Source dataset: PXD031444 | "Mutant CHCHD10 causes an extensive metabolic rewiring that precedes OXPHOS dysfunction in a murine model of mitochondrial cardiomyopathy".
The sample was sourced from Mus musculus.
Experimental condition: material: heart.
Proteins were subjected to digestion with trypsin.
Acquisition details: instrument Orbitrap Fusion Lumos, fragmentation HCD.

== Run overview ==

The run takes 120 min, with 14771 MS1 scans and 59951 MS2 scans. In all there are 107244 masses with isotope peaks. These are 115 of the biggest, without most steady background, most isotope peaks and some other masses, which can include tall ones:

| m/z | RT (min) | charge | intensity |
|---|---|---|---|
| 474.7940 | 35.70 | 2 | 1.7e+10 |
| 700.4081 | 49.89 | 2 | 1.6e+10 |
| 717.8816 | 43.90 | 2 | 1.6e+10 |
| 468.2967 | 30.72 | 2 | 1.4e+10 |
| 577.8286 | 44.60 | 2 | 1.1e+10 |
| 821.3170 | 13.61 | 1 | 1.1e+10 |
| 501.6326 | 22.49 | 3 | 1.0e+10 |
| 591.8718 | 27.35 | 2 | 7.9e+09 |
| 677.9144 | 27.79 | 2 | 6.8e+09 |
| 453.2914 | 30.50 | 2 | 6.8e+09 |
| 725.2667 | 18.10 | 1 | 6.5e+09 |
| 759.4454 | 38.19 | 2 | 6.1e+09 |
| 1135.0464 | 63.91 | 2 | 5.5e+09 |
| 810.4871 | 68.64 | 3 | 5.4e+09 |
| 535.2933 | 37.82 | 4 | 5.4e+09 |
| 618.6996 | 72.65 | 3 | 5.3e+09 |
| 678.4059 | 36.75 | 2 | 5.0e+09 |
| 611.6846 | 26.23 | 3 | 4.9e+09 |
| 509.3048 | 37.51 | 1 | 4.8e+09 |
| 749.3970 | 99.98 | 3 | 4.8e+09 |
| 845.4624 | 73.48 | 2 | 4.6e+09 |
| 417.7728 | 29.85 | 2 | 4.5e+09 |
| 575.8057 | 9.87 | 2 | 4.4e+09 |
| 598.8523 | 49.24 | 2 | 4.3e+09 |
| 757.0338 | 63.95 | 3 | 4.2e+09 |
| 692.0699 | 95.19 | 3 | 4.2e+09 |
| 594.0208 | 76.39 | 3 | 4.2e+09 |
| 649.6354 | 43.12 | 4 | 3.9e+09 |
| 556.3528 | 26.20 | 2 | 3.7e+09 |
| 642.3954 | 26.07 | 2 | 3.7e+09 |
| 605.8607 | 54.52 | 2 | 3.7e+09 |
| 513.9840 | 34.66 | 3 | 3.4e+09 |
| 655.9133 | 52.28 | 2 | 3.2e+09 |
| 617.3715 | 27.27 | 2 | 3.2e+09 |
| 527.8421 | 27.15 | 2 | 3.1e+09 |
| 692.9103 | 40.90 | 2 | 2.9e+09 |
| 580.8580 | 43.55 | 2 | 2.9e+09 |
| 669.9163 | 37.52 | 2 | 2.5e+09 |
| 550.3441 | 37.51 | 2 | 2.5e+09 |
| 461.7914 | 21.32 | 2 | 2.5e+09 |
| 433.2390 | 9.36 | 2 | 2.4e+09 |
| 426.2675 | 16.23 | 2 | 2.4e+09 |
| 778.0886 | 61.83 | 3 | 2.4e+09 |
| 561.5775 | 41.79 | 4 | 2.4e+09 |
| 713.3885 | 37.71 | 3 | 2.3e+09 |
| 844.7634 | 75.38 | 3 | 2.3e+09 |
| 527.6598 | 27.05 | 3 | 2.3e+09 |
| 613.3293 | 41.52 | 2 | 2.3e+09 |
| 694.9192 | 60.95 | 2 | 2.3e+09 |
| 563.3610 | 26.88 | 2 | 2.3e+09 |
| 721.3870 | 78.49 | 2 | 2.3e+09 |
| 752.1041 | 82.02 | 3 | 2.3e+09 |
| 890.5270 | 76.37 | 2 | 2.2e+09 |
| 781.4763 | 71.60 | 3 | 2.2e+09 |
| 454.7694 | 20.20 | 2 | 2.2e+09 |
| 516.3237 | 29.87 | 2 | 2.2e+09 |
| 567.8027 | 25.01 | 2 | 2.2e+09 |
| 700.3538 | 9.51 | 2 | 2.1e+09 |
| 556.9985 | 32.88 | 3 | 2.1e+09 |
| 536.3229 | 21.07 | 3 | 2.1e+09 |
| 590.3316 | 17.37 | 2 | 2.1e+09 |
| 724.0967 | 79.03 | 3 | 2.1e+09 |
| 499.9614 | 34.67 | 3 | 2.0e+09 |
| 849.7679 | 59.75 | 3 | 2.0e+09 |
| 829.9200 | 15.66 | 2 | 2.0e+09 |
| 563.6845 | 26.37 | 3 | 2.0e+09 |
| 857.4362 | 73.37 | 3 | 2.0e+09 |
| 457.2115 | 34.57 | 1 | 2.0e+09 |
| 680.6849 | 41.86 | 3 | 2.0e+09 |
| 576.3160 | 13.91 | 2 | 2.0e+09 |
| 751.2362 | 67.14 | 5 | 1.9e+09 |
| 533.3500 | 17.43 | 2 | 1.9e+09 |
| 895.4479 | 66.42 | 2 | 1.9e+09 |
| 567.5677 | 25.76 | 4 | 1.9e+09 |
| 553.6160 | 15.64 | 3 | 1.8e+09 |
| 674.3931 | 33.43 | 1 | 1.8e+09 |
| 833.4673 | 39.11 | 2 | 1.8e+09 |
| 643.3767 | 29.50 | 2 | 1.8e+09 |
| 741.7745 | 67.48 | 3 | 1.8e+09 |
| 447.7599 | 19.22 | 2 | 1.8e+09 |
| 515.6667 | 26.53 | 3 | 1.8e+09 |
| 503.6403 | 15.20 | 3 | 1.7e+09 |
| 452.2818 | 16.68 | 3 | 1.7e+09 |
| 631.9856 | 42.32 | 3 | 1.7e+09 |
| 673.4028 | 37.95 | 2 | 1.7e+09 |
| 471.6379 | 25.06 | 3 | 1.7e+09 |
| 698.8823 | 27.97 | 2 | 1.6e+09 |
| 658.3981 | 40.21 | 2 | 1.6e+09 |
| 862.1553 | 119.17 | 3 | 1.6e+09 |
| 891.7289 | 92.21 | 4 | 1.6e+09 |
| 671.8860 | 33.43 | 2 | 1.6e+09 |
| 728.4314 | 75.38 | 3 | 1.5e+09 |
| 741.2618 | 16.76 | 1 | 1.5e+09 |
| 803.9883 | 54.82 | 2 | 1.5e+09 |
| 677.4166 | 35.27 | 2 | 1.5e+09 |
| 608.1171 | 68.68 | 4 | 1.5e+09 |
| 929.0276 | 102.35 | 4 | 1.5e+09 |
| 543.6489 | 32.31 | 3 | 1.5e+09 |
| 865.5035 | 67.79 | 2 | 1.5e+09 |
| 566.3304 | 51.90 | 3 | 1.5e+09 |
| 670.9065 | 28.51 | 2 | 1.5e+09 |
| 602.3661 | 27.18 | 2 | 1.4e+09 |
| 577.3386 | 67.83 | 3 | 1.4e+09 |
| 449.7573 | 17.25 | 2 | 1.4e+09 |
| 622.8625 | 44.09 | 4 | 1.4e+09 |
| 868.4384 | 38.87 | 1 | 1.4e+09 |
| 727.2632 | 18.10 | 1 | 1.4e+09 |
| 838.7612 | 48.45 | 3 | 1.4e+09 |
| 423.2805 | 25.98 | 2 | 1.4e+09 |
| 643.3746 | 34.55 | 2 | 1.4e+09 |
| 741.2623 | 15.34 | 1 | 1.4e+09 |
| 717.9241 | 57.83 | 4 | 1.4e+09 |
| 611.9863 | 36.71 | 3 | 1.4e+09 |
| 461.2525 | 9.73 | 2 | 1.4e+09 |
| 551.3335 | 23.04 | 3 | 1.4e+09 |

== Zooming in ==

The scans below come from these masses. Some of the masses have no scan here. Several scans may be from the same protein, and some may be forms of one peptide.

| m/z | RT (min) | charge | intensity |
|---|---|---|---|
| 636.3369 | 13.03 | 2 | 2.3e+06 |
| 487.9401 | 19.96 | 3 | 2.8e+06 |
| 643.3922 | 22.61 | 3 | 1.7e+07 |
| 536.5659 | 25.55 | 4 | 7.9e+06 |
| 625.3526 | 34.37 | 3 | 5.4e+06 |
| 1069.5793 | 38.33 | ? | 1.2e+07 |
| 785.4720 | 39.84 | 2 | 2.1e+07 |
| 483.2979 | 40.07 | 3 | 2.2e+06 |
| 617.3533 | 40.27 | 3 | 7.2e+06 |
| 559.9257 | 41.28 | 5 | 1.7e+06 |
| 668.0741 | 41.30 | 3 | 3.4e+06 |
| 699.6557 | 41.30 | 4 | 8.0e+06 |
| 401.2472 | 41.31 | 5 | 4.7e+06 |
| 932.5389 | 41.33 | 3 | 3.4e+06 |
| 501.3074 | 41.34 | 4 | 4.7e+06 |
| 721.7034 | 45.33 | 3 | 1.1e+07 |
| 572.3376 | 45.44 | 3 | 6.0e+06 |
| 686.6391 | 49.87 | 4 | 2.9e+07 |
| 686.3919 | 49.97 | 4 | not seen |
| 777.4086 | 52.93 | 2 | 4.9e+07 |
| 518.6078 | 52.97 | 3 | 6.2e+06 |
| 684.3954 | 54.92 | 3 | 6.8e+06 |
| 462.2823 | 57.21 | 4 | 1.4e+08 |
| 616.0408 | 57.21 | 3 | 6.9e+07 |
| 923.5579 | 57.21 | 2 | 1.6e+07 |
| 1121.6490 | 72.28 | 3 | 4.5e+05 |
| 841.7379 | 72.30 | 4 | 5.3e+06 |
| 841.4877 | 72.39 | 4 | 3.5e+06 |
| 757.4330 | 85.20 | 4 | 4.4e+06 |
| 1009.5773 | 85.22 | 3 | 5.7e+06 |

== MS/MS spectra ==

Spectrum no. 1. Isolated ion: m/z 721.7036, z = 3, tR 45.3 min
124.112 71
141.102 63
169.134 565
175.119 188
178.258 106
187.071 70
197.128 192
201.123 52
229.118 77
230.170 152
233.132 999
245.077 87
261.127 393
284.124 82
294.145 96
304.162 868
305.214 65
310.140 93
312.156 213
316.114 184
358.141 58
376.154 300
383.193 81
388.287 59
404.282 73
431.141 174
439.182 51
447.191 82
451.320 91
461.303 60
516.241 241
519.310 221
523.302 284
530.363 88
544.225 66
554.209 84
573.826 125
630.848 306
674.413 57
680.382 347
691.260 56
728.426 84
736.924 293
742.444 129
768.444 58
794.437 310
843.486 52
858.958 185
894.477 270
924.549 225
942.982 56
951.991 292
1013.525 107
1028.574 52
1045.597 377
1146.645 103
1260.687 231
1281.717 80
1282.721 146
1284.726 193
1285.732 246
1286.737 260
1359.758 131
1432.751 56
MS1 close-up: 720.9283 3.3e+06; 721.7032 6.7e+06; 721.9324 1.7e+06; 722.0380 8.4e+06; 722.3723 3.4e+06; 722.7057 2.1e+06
Ions assigned:
175.119  y1
187.071  int(DA)
197.128  b2-CH4SO
201.123  int(LD-CO)
229.118  int(LD)
233.132  a2
245.077  int(ED)
261.127  b2
304.162  y2
305.214  tag ion
312.156  b3-CH4SO
316.114  int(DAE)
358.141  b3-H2O
376.154  b3
383.193  b4-CH4SO
431.141  int(DAED)
447.191  b4
516.241  y4
523.302  y6++
530.363  int(PK(+304.21))
573.826  y7++
630.848  y8++
680.382  y9++
691.260  b6
736.924  y10++
742.444  int(PK(+304.21)PD)
794.437  y11++
858.958  y12++
894.477  y13++
942.982  y14-H2O++
951.991  y14++
1028.574  y6-NH3
1045.597  y6
1146.645  y7
1260.687  y8
1359.758  y9
Peptide candidates: {"M(+15.99)LDAEDIVNTPK(+304.21)PDER": "near certain"}

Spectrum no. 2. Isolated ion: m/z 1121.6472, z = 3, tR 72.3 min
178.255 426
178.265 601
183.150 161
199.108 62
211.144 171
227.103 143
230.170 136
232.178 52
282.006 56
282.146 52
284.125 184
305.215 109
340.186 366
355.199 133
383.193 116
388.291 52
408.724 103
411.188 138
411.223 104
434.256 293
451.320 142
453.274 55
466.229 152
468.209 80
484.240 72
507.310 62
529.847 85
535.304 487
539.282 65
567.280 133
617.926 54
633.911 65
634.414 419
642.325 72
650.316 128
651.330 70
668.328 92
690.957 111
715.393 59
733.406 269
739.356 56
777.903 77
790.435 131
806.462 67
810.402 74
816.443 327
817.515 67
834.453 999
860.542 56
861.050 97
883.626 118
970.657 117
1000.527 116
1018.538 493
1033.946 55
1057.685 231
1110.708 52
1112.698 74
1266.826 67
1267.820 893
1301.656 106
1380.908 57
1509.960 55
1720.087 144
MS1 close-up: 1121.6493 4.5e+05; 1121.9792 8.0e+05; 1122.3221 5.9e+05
Ions assigned:
183.150  int(PL-CO)
199.108  int(TP)
211.144  int(PL)
227.103  int(PE)
282.146  int(PSP)
284.125  int(PEG)
305.215  tag ion
340.186  int(PLE)
383.193  int(TPSP)
411.188  int(PSPE)
411.223  int(APLE)
434.256  b1
451.320  y1
453.274  int(PLEI)
468.209  int(PSPEG)
484.240  int(PTTPS)
507.310  a2
535.304  b2
567.280  int(PSPEGV)
634.414  y6++
690.957  y7++
715.393  b4-H2O
733.406  b4
806.462  a5
816.443  b5-H2O
817.515  int(PISSK(+304.21))
834.453  b5
860.542  y10++
861.050  y10++ iso1
883.626  y2
970.657  y3
1000.527  b7-H2O
1018.538  b7
1057.685  y4
1267.820  y6
1301.656  b10
1380.908  y7
1509.960  y8
1720.087  y10
Peptide candidates: {"(+304.21)-ETPTTPSPEGVTAAPLEIPISSK(+304.21)K(+304.21)": "near certain"}

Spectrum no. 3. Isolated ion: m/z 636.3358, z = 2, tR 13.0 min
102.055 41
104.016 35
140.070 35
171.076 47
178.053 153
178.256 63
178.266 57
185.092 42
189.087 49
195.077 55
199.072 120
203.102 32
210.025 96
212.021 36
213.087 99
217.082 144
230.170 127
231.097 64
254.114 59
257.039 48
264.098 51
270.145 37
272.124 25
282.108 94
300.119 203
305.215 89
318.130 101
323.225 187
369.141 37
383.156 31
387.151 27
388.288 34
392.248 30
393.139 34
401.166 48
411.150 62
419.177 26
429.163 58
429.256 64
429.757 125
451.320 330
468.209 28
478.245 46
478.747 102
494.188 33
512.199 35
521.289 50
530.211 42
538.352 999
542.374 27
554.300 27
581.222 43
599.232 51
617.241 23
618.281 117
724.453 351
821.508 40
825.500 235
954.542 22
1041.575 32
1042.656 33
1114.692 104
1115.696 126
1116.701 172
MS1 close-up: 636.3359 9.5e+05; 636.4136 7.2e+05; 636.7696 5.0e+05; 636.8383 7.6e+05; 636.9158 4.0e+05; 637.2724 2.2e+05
Ions assigned:
102.055  a1
171.076  int(TS-H2O)
189.087  int(TS)
199.072  int(SE-H2O)
203.102  a2
213.087  b2-H2O
217.082  int(SE)
231.097  b2
300.119  b3-H2O
305.215  tag ion
318.130  b3
419.177  int(TSET)
429.163  b4-H2O
451.320  y1
521.289  y7++
530.211  b5-H2O
538.352  y2
617.241  b6-H2O
724.453  y4
825.500  y5
954.542  y6
1041.575  y7
Peptide candidates: {"ETSETSVSK(+304.21)": "near certain"}

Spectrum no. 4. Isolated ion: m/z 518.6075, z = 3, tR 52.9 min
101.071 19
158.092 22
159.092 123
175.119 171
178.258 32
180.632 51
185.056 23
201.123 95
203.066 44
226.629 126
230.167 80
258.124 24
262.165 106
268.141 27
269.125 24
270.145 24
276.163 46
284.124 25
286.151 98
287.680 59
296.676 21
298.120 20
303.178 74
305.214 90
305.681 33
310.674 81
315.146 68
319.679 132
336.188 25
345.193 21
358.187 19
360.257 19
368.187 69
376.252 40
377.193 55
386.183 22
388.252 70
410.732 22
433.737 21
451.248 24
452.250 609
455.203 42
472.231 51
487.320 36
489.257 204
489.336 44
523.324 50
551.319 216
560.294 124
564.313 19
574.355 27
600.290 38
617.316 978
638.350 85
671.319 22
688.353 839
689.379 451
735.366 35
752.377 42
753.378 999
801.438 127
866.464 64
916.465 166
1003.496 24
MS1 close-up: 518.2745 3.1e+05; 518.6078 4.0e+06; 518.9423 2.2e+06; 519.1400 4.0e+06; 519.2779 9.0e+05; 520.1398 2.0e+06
Ions assigned:
101.071  imm Q
158.092  y1-NH3
159.092  imm W
175.119  y1
185.056  int(SD-H2O)
203.066  int(SD)
258.124  int(AW)
286.151  y2-NH3
303.178  y2
305.214  tag ion
315.146  int(WQ)
386.183  int(AWQ)
452.250  b1
472.231  y3-NH3
487.320  b2-CH4SO
489.257  y3
523.324  a2
551.319  b2
560.294  y4
574.355  b3-CH4SO
600.290  y5-NH3
617.316  y5
638.350  b3
688.353  y6
689.379  b4-CH4SO
735.366  b4-H2O
753.378  b4
801.438  y7
866.464  b5
916.465  y8
1003.496  y9
Peptide candidates: {"(+304.21)-M(+15.99)VSDIAGAWQR": "near certain"}

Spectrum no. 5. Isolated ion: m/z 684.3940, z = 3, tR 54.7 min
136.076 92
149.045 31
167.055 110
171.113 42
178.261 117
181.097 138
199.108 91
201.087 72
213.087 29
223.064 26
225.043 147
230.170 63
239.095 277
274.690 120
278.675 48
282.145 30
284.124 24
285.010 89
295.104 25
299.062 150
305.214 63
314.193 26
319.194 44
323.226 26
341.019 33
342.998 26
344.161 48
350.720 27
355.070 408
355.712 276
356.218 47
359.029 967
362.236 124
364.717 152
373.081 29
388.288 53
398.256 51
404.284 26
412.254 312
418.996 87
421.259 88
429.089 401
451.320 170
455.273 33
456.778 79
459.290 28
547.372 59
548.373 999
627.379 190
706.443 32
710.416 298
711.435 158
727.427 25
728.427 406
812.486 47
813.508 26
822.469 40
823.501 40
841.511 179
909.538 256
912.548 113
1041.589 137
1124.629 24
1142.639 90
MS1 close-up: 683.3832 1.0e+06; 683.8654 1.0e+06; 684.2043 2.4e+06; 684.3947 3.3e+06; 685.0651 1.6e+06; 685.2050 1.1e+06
Ions assigned:
136.076  imm Y
171.113  int(TP-CO)
181.097  int(TP-H2O)
199.108  int(TP)
201.087  int(AE)
274.690  y2++
305.214  tag ion
356.218  y3++
362.236  b1
451.320  y1
455.273  y5++
459.290  b2
548.373  y2
627.379  b4
710.416  b5-H2O
711.435  y3
728.427  b5
812.486  y4
823.501  b6-H2O
841.511  b6
909.538  y5
912.548  b7
1041.589  b8
1124.629  b9-H2O
1142.639  b9
Peptide candidates: {"(+304.21)-GPPATLAETPTYPK(+304.21)": "near certain"}

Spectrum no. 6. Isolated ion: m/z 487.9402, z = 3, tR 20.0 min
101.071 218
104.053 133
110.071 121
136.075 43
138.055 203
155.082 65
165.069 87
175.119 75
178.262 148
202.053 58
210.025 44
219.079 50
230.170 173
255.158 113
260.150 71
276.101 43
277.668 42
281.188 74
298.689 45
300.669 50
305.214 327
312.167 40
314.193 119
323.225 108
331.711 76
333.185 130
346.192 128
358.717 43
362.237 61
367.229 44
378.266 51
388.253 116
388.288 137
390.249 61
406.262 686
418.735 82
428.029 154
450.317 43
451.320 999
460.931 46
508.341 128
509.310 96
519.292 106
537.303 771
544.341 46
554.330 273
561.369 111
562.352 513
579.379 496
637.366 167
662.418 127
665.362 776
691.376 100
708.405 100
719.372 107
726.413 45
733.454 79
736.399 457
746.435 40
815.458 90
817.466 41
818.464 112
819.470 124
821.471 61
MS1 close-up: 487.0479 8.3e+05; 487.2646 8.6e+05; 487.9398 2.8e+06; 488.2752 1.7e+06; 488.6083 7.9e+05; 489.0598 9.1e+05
Ions assigned:
101.071  imm Q
104.053  imm M
219.079  int(AM(+15.99))
276.101  int(M(+15.99)Q)
305.214  tag ion
378.266  a1
406.262  b1
451.320  y1
509.310  a2
519.292  b2-H2O
537.303  b2
561.369  y2-H2O
562.352  y2-NH3
579.379  y2
637.366  a3
662.418  y3-CH4SO
665.362  b3
708.405  y3-H2O
719.372  b4-NH3
726.413  y3
733.454  y4-CH4SO
736.399  b4
Peptide candidates: {"(+304.21)-TMQAM(+15.99)QK(+304.21)": "near certain"}

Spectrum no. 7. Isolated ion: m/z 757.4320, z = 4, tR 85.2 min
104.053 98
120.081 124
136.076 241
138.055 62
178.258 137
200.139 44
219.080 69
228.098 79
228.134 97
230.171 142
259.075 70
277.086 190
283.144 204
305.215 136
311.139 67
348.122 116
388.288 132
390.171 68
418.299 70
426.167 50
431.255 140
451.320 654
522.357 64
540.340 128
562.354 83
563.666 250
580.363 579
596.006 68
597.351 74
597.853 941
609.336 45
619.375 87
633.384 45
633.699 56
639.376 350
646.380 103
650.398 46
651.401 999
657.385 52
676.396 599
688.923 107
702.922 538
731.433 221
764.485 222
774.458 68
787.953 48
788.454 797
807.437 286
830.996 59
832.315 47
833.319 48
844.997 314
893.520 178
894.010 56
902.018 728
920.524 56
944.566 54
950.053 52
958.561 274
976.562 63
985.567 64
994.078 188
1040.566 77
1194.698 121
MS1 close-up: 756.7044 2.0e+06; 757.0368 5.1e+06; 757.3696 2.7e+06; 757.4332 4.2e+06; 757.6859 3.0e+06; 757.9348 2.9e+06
Ions assigned:
104.053  imm M
200.139  int(NI-CO)
219.080  int(AM(+15.99))
228.134  int(NI)
259.075  int(M(+15.99)E-H2O)
277.086  int(M(+15.99)E)
305.215  tag ion
348.122  int(AM(+15.99)E)
390.171  int(M(+15.99)EI)
418.299  b1
451.320  y1
540.340  b4++
562.354  y2-H2O
580.363  y2
597.853  b5++
609.336  int(PIGNIN)
633.384  y3-H2O
646.380  b6++
651.401  y3
702.922  b7++
731.433  b8++
764.485  y4
788.454  b9++
844.997  b10++
893.520  y5
902.018  b11++
950.053  b12-NH3++
958.561  b12++
976.562  y6-CH4SO
985.567  b13-NH3++
994.078  b13++
1040.566  y6
1194.698  b5
Peptide candidates: {"(+304.21)-LNK(+304.21)DDPIGNINLAM(+15.99)EIAEK(+304.21)": "near certain"}

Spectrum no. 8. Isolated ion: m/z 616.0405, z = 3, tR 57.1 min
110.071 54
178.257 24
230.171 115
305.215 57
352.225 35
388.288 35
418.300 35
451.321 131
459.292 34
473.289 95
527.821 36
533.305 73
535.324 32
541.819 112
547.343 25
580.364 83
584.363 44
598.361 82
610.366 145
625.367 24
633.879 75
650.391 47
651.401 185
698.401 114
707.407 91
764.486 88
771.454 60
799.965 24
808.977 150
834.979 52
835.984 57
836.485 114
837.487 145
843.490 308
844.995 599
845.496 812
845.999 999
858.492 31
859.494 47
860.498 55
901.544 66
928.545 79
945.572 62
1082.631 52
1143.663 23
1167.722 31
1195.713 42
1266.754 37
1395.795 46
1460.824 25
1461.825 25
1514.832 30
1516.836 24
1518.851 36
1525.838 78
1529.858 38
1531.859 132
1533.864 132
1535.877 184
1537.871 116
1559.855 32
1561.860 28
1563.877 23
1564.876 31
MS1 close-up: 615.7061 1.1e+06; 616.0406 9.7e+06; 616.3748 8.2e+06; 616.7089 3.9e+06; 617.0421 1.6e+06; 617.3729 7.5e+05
Ions assigned:
110.071  imm H
305.215  tag ion
352.225  b3++
418.300  b1
451.321  y1
473.289  b5++
533.305  b6-NH3++
541.819  b6++
547.343  b2
580.364  y2
598.361  b7++
610.366  p-NH3+++
625.367  b8-NH3++
633.879  b8++
650.391  y8++
651.401  y3
698.401  b9++
764.486  y4
901.544  y5
928.545  b5-NH3
945.572  b5
1082.631  b6
1143.663  y7
1167.722  a7
1195.713  b7
1266.754  b8
1395.795  b9
Peptide candidates: {"(+304.21)-LERLEHLAEK(+304.21)": "near certain"}

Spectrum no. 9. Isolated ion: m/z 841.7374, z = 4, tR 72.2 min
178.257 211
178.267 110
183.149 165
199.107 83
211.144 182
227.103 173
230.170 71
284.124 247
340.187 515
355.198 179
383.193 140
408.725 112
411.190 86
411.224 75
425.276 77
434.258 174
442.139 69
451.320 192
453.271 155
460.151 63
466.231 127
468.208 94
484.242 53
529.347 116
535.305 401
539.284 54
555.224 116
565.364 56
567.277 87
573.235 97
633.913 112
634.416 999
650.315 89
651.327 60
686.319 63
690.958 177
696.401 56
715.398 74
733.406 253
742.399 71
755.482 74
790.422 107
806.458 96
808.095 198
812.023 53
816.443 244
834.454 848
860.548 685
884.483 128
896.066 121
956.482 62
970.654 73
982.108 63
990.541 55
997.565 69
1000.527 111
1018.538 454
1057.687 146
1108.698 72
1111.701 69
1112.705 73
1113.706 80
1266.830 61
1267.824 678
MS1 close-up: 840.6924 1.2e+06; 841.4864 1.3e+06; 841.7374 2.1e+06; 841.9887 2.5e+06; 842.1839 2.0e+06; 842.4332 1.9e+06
Ions assigned:
183.149  int(PL-CO)
199.107  int(TP)
211.144  int(PL)
227.103  int(PE)
284.124  int(PEG)
340.187  int(PLE)
383.193  int(TPSP)
411.190  int(PSPE)
411.224  int(APLE)
434.258  b1
451.320  y1
453.271  int(PLEI)
468.208  int(PSPEG)
484.242  int(PTTPS)
529.347  y4++
535.305  b2
567.277  int(PSPEGV)
634.416  y6++
690.958  y7++
715.398  b4-H2O
733.406  b4
755.482  y8++
806.458  a5
812.023  y9++
816.443  b5-H2O
834.454  b5
860.548  y10++
896.066  y11++
970.654  y3
982.108  y13++
990.541  a7
1000.527  b7-H2O
1018.538  b7
1057.687  y4
1267.824  y6
Peptide candidates: {"(+304.21)-ETPTTPSPEGVTAAPLEIPISSK(+304.21)K(+304.21) at M+1": "near certain"}

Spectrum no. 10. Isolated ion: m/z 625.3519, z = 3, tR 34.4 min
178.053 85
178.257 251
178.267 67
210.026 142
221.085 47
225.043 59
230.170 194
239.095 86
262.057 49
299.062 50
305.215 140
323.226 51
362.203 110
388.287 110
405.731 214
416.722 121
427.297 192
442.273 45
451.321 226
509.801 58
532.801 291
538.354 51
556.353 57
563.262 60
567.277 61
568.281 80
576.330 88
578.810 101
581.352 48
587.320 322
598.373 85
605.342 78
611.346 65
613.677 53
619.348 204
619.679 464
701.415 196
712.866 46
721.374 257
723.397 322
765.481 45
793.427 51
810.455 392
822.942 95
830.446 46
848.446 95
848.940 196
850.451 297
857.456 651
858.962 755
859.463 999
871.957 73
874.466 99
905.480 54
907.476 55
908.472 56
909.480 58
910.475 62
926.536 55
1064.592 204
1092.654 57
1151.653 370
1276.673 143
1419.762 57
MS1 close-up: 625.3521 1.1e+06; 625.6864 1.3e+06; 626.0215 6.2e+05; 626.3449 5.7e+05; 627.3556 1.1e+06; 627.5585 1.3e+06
Ions assigned: none made
Peptide candidates: unidentified

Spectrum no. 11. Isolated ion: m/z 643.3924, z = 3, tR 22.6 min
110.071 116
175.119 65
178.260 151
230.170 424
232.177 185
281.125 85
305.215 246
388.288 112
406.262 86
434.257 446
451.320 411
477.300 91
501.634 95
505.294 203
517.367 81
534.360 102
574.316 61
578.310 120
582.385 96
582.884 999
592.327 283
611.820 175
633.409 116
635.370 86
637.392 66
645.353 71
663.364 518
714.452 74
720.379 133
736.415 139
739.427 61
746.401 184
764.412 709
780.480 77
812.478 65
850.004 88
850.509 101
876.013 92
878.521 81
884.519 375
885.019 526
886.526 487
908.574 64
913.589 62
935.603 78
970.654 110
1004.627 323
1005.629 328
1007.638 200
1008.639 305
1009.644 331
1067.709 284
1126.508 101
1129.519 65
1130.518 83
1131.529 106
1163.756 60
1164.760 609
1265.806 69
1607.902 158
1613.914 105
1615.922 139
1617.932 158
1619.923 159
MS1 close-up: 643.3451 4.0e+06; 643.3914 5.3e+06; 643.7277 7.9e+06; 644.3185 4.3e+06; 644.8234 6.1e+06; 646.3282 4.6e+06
Ions assigned:
305.215  tag ion
406.262  a1
434.257  b1
451.320  y1
477.300  a2
505.294  b2
534.360  y4++
574.316  b3-H2O
582.884  y5++
592.327  b3
633.409  y6++
635.370  a4
637.392  p-H2O+++
645.353  b4-H2O
663.364  b4
714.452  int(PPSK(+304.21))
736.415  a5
739.427  b9++
746.401  b5-H2O
764.412  b5
970.654  y3
1067.709  y4
1164.760  y5
1265.806  y6
Peptide candidates: {"(+304.21)-EASATPPSK(+304.21)K(+304.21)": "near certain"}

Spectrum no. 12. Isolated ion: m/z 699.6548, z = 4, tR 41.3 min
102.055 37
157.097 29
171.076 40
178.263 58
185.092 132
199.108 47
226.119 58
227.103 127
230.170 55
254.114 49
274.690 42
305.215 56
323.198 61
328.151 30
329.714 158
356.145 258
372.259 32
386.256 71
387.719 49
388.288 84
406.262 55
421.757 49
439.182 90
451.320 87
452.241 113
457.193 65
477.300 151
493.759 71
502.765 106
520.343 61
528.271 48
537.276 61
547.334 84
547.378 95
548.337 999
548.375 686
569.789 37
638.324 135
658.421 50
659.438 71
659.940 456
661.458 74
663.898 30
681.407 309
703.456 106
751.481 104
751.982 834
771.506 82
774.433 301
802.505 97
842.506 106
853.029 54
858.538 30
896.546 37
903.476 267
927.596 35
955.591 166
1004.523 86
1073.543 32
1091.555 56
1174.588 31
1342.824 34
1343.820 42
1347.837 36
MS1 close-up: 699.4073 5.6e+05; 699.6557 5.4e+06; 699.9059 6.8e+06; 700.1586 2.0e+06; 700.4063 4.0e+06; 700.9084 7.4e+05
Ions assigned:
102.055  imm E
157.097  int(PS-CO)
185.092  int(PS)
199.108  int(TP)
226.119  int(PQ)
227.103  int(PE)
274.690  y2++
305.215  tag ion
356.145  int(PEE)
406.262  b1
451.320  y1
457.193  int(PEET)
477.300  b2
520.343  a3
547.378  y4++
548.337  b3
548.375  y2
658.421  int(PQK(+304.21))
659.940  y6++
661.458  y3
703.456  y7++
751.982  y8++
771.506  int(PQK(+304.21)I)
774.433  b5
802.505  y9++
842.506  int(PSPQK(+304.21))
853.029  y10++
896.546  y11++
903.476  b6
955.591  int(PSPQK(+304.21)I)
1004.523  b7
1073.543  b8-H2O
1091.555  b8
1174.588  b9-H2O
Peptide candidates: {"(+304.21)-TAAPEETSTTPSPQK(+304.21)IPK(+304.21)": "near certain"}

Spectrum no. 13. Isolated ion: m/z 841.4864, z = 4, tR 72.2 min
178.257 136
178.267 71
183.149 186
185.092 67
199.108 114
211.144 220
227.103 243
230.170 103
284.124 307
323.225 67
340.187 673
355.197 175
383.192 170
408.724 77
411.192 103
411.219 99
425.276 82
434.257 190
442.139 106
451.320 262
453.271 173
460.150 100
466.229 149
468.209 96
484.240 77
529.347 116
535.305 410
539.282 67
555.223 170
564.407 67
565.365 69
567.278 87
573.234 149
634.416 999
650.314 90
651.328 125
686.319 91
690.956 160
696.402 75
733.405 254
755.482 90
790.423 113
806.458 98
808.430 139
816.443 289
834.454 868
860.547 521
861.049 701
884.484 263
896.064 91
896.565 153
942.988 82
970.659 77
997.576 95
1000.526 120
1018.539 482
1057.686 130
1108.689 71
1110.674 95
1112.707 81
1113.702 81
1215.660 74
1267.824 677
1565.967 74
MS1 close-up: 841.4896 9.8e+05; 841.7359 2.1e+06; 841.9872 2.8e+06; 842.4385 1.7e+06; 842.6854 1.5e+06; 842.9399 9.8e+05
Same neutral mass as scan 2, at another charge and at about the same time. The peaks in common include scan 2's b7, y1, y3, y4, y6, y6++, y7++ and y10++.
Ions assigned:
183.149  int(PL-CO)
185.092  int(PS)
199.108  int(TP)
211.144  int(PL)
227.103  int(PE)
284.124  int(PEG)
340.187  int(PLE)
383.192  int(TPSP)
434.257  b1
451.320  y1
453.271  int(PLEI)
468.209  int(PSPEG)
484.240  int(PTTPS)
529.347  y4++
535.305  b2
567.278  int(PSPEGV)
634.416  y6++
690.956  y7++
733.405  b4
755.482  y8++
806.458  a5
816.443  b5-H2O
834.454  b5
860.547  y10++
861.049  y10++ iso1
896.064  y11++
896.565  y11++ iso1
970.659  y3
1000.526  b7-H2O
1018.539  b7
1057.686  y4
1267.824  y6
Peptide candidates: {"(+304.21)-ETPTTPSPEGVTAAPLEIPISSK(+304.21)K(+304.21)": "near certain"}

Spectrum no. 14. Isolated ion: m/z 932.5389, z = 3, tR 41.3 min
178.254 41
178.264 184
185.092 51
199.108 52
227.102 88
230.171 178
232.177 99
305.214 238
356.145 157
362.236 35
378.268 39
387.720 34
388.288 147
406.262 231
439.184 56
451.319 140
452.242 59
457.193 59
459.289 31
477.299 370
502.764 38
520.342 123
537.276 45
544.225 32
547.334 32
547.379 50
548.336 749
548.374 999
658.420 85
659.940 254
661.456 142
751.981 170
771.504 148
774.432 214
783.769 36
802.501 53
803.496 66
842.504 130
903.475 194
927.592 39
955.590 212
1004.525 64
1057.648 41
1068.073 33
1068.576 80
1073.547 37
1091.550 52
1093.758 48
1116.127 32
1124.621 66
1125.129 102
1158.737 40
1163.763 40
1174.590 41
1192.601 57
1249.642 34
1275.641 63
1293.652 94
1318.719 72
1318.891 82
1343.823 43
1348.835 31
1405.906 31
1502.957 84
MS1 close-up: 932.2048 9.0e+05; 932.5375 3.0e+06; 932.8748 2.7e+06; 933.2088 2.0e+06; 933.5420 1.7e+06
The same neutral mass as scan 12, in a different charge state and at about the same time. Shared peaks include scan 12's b8, y1, y2, y3, y4++, y6++, y8++ and y9++.
Ions assigned:
185.092  int(PS)
199.108  int(TP)
227.102  int(PE)
305.214  tag ion
356.145  int(PEE)
378.268  a1
406.262  b1
451.319  y1
457.193  int(PEET)
459.289  b2-H2O
477.299  b2
520.342  a3
544.225  int(PEETS)
547.379  y4++
548.336  b3
548.374  y2
658.420  int(PQK(+304.21))
659.940  y6++
661.456  y3
751.981  y8++
771.504  int(PQK(+304.21)I)
774.432  b5
802.501  y9++
842.504  int(PSPQK(+304.21))
903.475  b6
955.590  int(PSPQK(+304.21)I)
1004.525  b7
1068.073  b15++
1068.576  b15++ iso1
1073.547  b8-H2O
1091.550  b8
1093.758  y4
1124.621  b16++
1125.129  b16++ iso1
1174.590  b9-H2O
1192.601  b9
1275.641  b10-H2O
1293.652  b10
1405.906  y7
1502.957  y8
Peptide candidates: {"(+304.21)-TAAPEETSTTPSPQK(+304.21)IPK(+304.21)": "near certain"}

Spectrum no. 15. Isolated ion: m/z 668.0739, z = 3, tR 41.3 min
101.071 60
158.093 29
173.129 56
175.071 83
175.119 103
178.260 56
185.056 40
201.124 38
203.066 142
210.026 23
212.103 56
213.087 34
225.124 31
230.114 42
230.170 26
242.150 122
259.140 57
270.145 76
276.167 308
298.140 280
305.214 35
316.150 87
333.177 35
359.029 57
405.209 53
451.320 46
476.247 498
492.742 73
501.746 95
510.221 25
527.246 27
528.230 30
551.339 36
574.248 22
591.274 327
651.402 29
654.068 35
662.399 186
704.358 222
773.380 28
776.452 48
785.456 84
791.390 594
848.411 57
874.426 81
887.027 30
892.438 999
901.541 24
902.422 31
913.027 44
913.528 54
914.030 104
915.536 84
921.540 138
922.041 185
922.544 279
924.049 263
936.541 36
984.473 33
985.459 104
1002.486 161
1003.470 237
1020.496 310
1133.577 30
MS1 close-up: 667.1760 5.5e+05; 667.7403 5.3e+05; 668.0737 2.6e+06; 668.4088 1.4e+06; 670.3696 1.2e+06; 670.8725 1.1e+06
Against scan 8, the neutral mass is about 156.10 Da heavier. Recurring here: that scan's y1, y3 and y5. Shifted by that mass, divided by the ion's charge: scan 8's b5++ to 551.339 (b6++ here), b9++ to 776.452 (b10++ here).
Ions assigned:
305.214  tag ion
451.320  y1
551.339  b6++
651.402  y3
662.399  p-NH3+++
776.452  b10++
901.541  y5
Peptide candidates: {"(+304.21)-RLERLEHLAEK(+304.21)": "very likely"}

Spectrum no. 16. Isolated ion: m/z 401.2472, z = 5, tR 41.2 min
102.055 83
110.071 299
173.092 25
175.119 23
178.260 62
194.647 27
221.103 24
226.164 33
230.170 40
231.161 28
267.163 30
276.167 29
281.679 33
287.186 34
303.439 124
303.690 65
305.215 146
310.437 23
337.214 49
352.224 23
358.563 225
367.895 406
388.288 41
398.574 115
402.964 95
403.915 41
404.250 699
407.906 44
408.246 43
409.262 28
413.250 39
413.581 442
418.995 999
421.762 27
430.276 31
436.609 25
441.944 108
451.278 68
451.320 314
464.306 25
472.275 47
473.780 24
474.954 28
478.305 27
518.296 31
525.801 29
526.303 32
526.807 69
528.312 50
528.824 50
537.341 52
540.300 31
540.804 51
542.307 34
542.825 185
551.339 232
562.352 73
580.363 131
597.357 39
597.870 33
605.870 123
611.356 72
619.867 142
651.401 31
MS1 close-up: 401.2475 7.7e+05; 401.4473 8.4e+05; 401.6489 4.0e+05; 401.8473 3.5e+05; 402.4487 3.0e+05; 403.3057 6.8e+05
Same neutral mass as scan 15, in a different charge state and at about the same time. Recurring here: scan 15's b6++, y1 and y3.
Ions assigned:
102.055  imm E
110.071  imm H
226.164  y1++
231.161  b1++
281.679  y2-H2O++
287.186  b4+++
305.215  tag ion
352.224  b3++
367.895  b6+++
413.581  b7+++
421.762  b4-NH3++
430.276  b4++
451.278  y5++
451.320  y1
474.954  b9+++
478.305  b5-NH3++
542.825  b6-NH3++
551.339  b6++
562.352  y2-H2O
580.363  y2
611.356  b7-NH3++
619.867  b7++
651.401  y3
Peptide candidates: {"(+304.21)-RLERLEHLAEK(+304.21)": "near certain"}

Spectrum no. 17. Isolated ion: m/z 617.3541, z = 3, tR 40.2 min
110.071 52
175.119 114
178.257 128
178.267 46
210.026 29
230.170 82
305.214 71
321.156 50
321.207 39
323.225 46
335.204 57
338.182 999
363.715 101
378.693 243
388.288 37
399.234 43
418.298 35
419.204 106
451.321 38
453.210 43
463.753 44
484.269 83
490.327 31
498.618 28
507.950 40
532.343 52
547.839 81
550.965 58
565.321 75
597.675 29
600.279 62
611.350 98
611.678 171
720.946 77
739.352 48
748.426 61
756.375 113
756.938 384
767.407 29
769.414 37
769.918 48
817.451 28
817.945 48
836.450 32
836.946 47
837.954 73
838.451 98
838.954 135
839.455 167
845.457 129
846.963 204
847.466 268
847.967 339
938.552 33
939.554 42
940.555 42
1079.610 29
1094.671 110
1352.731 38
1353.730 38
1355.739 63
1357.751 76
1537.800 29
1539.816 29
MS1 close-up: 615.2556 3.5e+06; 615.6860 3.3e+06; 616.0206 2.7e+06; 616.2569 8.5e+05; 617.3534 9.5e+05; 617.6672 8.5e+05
Ions assigned:
175.119  y1
305.214  tag ion
321.156  y2-NH3
338.182  y2
378.693  y5++
419.204  int(DFR)
453.210  y3
490.327  b3++
547.839  b4++
611.350  p-H2O+++
611.678  p-NH3+++
739.352  y5-NH3
748.426  b7-NH3++
756.375  y5
756.938  b7++
1094.671  b4
Peptide candidates: {"(+304.21)-K(+304.21)LEDFRDYR": "near certain"}

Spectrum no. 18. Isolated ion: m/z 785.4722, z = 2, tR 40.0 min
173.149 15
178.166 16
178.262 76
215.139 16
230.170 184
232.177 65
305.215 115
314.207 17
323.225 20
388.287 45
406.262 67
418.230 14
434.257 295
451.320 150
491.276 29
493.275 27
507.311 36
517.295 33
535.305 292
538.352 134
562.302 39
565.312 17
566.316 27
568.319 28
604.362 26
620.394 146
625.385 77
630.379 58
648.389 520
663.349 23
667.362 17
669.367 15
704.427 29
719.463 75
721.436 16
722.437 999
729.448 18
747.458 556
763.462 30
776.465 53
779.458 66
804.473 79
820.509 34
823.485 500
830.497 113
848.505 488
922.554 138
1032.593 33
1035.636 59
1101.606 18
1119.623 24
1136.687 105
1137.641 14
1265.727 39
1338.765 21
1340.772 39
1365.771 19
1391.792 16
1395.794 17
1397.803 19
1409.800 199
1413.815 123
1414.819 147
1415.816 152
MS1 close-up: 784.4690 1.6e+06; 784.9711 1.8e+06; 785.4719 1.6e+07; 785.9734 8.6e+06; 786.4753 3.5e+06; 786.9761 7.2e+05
Ions assigned:
215.139  int(TL)
305.215  tag ion
314.207  int(TLV)
406.262  a1
434.257  b1
451.320  y1
507.311  a2
517.295  b2-H2O
535.305  b2
538.352  y2
620.394  a3
625.385  y3
630.379  b3-H2O
648.389  b3
704.427  y4-H2O
719.463  a4
722.437  y4
729.448  b4-H2O
747.458  b4
776.465  p-H2O++
820.509  a5
823.485  y5
830.497  b5-H2O
848.505  b5
922.554  y6
1032.593  b7
1035.636  y7
1101.606  b8-H2O
1119.623  b8
1136.687  y8
Peptide candidates: {"(+304.21)-ETLVTPSSK(+304.21)": "near certain"}

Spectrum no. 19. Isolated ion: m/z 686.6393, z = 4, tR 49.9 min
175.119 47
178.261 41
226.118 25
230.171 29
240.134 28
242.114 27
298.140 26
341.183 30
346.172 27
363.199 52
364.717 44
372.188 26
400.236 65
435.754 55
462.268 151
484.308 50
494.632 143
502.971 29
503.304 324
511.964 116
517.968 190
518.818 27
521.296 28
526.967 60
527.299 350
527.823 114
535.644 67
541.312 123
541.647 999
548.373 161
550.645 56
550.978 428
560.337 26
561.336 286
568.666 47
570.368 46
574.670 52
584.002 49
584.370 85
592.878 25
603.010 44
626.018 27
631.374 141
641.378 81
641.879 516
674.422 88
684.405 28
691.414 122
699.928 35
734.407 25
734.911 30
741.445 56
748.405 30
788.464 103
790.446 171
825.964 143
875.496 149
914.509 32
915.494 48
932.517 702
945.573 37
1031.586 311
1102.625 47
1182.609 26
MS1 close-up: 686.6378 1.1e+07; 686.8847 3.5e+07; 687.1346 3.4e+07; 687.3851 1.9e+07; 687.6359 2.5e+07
Ions assigned:
548.373  y2
560.337  b3
561.336  b3 iso1
631.374  b4
945.573  y6
Peptide candidates: {"(+304.21)-SPAAPAAASASLSPATAAPQTAPK(+304.21) at M+1": "toss-up"}

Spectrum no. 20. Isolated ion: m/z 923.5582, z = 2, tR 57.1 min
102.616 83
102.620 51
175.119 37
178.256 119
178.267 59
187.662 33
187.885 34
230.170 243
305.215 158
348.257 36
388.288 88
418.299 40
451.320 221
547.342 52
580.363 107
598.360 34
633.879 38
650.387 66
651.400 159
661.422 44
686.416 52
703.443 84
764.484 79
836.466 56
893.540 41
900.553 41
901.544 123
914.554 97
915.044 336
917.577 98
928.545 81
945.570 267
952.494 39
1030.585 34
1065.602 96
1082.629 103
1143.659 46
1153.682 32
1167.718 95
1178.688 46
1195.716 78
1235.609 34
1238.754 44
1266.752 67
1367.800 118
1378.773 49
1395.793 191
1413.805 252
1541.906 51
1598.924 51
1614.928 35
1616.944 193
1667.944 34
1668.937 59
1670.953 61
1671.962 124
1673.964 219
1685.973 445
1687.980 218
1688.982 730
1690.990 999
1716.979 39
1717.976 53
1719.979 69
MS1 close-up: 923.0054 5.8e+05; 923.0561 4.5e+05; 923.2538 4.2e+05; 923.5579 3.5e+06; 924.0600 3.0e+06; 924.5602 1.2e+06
Same neutral mass as scan 8, at another charge and at about the same time. The peaks in common include scan 8's b8++, b9, y1, y2, y3, y4, y5 and y8++.
Ions assigned:
305.215  tag ion
418.299  b1
451.320  y1
547.342  b2
580.363  y2
598.360  b7++
633.879  b8++
650.387  y8++
651.400  y3
686.416  b3-NH3
703.443  b3
764.484  y4
901.544  y5
914.554  p-H2O++
915.044  p-NH3++
917.577  a5
928.545  b5-NH3
945.570  b5
1030.585  y6
1065.602  b6-NH3
1082.629  b6
1167.718  a7
1178.688  b7-NH3
1195.716  b7
1238.754  a8
1266.752  b8
1367.800  a9
1378.773  b9-NH3
1395.793  b9
Peptide candidates: {"(+304.21)-LERLEHLAEK(+304.21)": "near certain"}

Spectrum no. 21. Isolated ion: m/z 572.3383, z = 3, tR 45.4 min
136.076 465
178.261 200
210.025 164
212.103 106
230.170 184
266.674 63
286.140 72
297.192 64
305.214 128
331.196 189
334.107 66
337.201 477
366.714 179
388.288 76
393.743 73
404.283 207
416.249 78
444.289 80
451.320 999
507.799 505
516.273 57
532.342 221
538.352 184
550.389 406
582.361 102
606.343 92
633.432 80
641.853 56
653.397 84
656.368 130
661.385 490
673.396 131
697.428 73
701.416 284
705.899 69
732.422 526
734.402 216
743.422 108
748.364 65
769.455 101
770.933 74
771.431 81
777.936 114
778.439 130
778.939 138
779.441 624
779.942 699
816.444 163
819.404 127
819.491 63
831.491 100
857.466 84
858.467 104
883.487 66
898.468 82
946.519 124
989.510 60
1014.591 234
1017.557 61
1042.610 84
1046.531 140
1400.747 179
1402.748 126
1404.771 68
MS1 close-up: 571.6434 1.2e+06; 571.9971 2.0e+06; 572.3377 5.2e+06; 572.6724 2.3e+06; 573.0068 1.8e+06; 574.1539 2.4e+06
Ions assigned:
136.076  imm Y
305.214  tag ion
337.201  b3++
393.743  b4++
451.320  y1
507.799  b6++
538.352  y2
656.368  b3-NH3
673.396  b3
701.416  y3
769.455  b4-NH3
816.444  y4
1014.591  b6
1042.610  y6
Peptide candidates: {"(+304.21)-RPDLIDYSK(+304.21)": "near certain"}

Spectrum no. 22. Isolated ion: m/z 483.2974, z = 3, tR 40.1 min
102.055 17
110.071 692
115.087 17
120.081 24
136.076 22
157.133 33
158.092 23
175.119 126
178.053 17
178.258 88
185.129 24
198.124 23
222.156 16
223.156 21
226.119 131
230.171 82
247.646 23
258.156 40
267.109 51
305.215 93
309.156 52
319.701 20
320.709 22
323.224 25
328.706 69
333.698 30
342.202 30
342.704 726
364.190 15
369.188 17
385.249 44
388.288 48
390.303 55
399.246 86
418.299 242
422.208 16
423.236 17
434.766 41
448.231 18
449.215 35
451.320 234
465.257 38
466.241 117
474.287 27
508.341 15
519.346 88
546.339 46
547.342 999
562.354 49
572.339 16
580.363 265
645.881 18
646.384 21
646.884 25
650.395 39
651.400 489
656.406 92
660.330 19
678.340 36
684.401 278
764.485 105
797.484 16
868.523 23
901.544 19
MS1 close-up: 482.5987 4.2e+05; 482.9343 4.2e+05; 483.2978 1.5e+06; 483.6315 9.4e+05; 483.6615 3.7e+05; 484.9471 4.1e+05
Relative to scan 8, this peptide measures about 398.23 Da lighter. The peaks in common include scan 8's b1, b2, y1, y2, y3, y4 and y5. Shifted by that mass, divided by the ion's charge: scan 8's b6 to 684.401 (b3 here), b6++ to 342.704 (b3++ here), b7 to 797.484 (b4 here), b7++ to 399.246 (b4++ here), b8 to 868.523 (b5 here).
Ions assigned:
102.055  imm E
110.071  imm H
157.133  int(LA-CO)
185.129  int(LA)
267.109  int(EH)
305.215  tag ion
333.698  b3-H2O++
342.704  b3++
390.303  a1
399.246  b4++
418.299  b1
434.766  b5++
451.320  y1
519.346  a2
547.342  b2
562.354  y2-H2O
580.363  y2
651.400  y3
656.406  a3
684.401  b3
764.485  y4
797.484  b4
868.523  b5
901.544  y5
Peptide candidates: {"(+304.21)-LEHLAEK(+304.21)": "near certain"}

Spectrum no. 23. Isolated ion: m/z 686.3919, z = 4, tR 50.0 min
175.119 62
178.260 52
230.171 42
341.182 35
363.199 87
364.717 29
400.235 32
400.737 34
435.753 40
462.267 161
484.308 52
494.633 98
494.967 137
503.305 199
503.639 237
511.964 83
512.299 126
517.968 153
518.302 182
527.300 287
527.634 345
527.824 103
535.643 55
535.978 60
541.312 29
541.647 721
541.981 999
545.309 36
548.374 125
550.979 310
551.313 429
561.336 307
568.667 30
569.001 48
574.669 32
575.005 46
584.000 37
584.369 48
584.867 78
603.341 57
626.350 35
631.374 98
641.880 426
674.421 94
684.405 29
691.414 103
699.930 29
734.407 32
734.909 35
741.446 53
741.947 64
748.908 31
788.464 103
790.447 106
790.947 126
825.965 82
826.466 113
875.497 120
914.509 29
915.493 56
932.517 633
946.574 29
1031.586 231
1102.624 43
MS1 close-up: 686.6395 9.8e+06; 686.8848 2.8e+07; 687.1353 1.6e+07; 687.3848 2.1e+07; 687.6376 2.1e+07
Ions assigned:
548.374  y2
631.374  b4
Peptide candidates: {"(+304.21)-SPAAPAAASASLSPATAAPQTAPK(+304.21)": "toss-up"}
Further peaks fit a co-eluting peptide: (+304.21)-K(+304.21)TESIDVM(+15.99)DAVGSNIVVSTR/4 at m/z 687.14, with y1 175.119, y3 363.199, y4 462.267, y5 561.336, y6 674.421, y7 788.464, y8 875.497, y9 932.517, y10 1031.586, y11 1102.624

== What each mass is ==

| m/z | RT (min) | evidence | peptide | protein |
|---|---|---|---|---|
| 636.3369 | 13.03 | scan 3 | ETSETSVSK(+304.21) | Naca |
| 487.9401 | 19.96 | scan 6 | (+304.21)-TMQAM(+15.99)QK(+304.21) | Actn2 |
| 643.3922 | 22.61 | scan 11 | (+304.21)-EASATPPSK(+304.21)K(+304.21) | Naca |
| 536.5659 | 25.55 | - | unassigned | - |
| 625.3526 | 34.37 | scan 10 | unassigned | - |
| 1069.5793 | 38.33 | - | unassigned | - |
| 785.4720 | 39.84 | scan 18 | (+304.21)-ETLVTPSSK(+304.21) | Naca |
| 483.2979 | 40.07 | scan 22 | (+304.21)-LEHLAEK(+304.21) | Actn2 |
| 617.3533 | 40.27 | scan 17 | (+304.21)-K(+304.21)LEDFRDYR | Actn2 (or a close relative) |
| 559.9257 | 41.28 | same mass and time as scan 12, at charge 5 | (+304.21)-TAAPEETSTTPSPQK(+304.21)IPK(+304.21) | Naca |
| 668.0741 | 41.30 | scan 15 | (+304.21)-RLERLEHLAEK(+304.21) | Actn2 |
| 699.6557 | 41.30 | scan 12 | (+304.21)-TAAPEETSTTPSPQK(+304.21)IPK(+304.21) | Naca |
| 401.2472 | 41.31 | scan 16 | (+304.21)-RLERLEHLAEK(+304.21) | Actn2 |
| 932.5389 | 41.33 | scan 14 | (+304.21)-TAAPEETSTTPSPQK(+304.21)IPK(+304.21) | Naca |
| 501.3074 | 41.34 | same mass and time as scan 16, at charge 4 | (+304.21)-RLERLEHLAEK(+304.21) | Actn2 |
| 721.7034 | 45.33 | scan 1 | M(+15.99)LDAEDIVNTPK(+304.21)PDER | Actn2 |
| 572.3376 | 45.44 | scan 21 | (+304.21)-RPDLIDYSK(+304.21) | Actn2 |
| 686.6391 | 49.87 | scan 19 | (+304.21)-SPAAPAAASASLSPATAAPQTAPK(+304.21) at M+1 (uncertain) | Naca, if the peptide is right |
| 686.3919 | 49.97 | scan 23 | (+304.21)-SPAAPAAASASLSPATAAPQTAPK(+304.21) (uncertain) | Naca, if the peptide is right |
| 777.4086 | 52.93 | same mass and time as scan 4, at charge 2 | (+304.21)-M(+15.99)VSDIAGAWQR | Actn2 |
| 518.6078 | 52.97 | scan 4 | (+304.21)-M(+15.99)VSDIAGAWQR | Actn2 |
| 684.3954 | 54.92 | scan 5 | (+304.21)-GPPATLAETPTYPK(+304.21) | Naca |
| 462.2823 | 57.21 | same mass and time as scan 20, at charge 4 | (+304.21)-LERLEHLAEK(+304.21) | Actn2 |
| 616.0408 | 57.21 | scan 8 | (+304.21)-LERLEHLAEK(+304.21) | Actn2 |
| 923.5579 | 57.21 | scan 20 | (+304.21)-LERLEHLAEK(+304.21) | Actn2 |
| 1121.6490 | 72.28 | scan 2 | (+304.21)-ETPTTPSPEGVTAAPLEIPISSK(+304.21)K(+304.21) | Naca |
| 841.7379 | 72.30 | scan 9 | (+304.21)-ETPTTPSPEGVTAAPLEIPISSK(+304.21)K(+304.21) at M+1 | Naca |
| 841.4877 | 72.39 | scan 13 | (+304.21)-ETPTTPSPEGVTAAPLEIPISSK(+304.21)K(+304.21) | Naca |
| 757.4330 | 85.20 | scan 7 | (+304.21)-LNK(+304.21)DDPIGNINLAM(+15.99)EIAEK(+304.21) | Actn2 |
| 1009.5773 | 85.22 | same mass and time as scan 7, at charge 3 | (+304.21)-LNK(+304.21)DDPIGNINLAM(+15.99)EIAEK(+304.21) | Actn2 |

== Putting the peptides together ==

- Scans 1, 4, 6, 7, 8, 15, 16, 17, 20, 21 and 22: 9 peptides of Alpha-actinin-2 (Actn2, Q9JI91). These scans cover residues 194-221, 228-243, 312-327, 367-377 and 395-405 of its 894 residues. 1 of the peptides could also come from a close relative.
- Scans 2, 3, 5, 9, 11, 12, 13, 14 and 18: 6 peptides of Nascent polypeptide-associated complex subunit alpha, muscle-specific form (Naca, P70670). These scans cover residues 968-981, 1292-1309, 1315-1324, 1394-1417, 1426-1434 and 1702-1710 of its 2187 residues. Scans 19 and 23 may belong here too.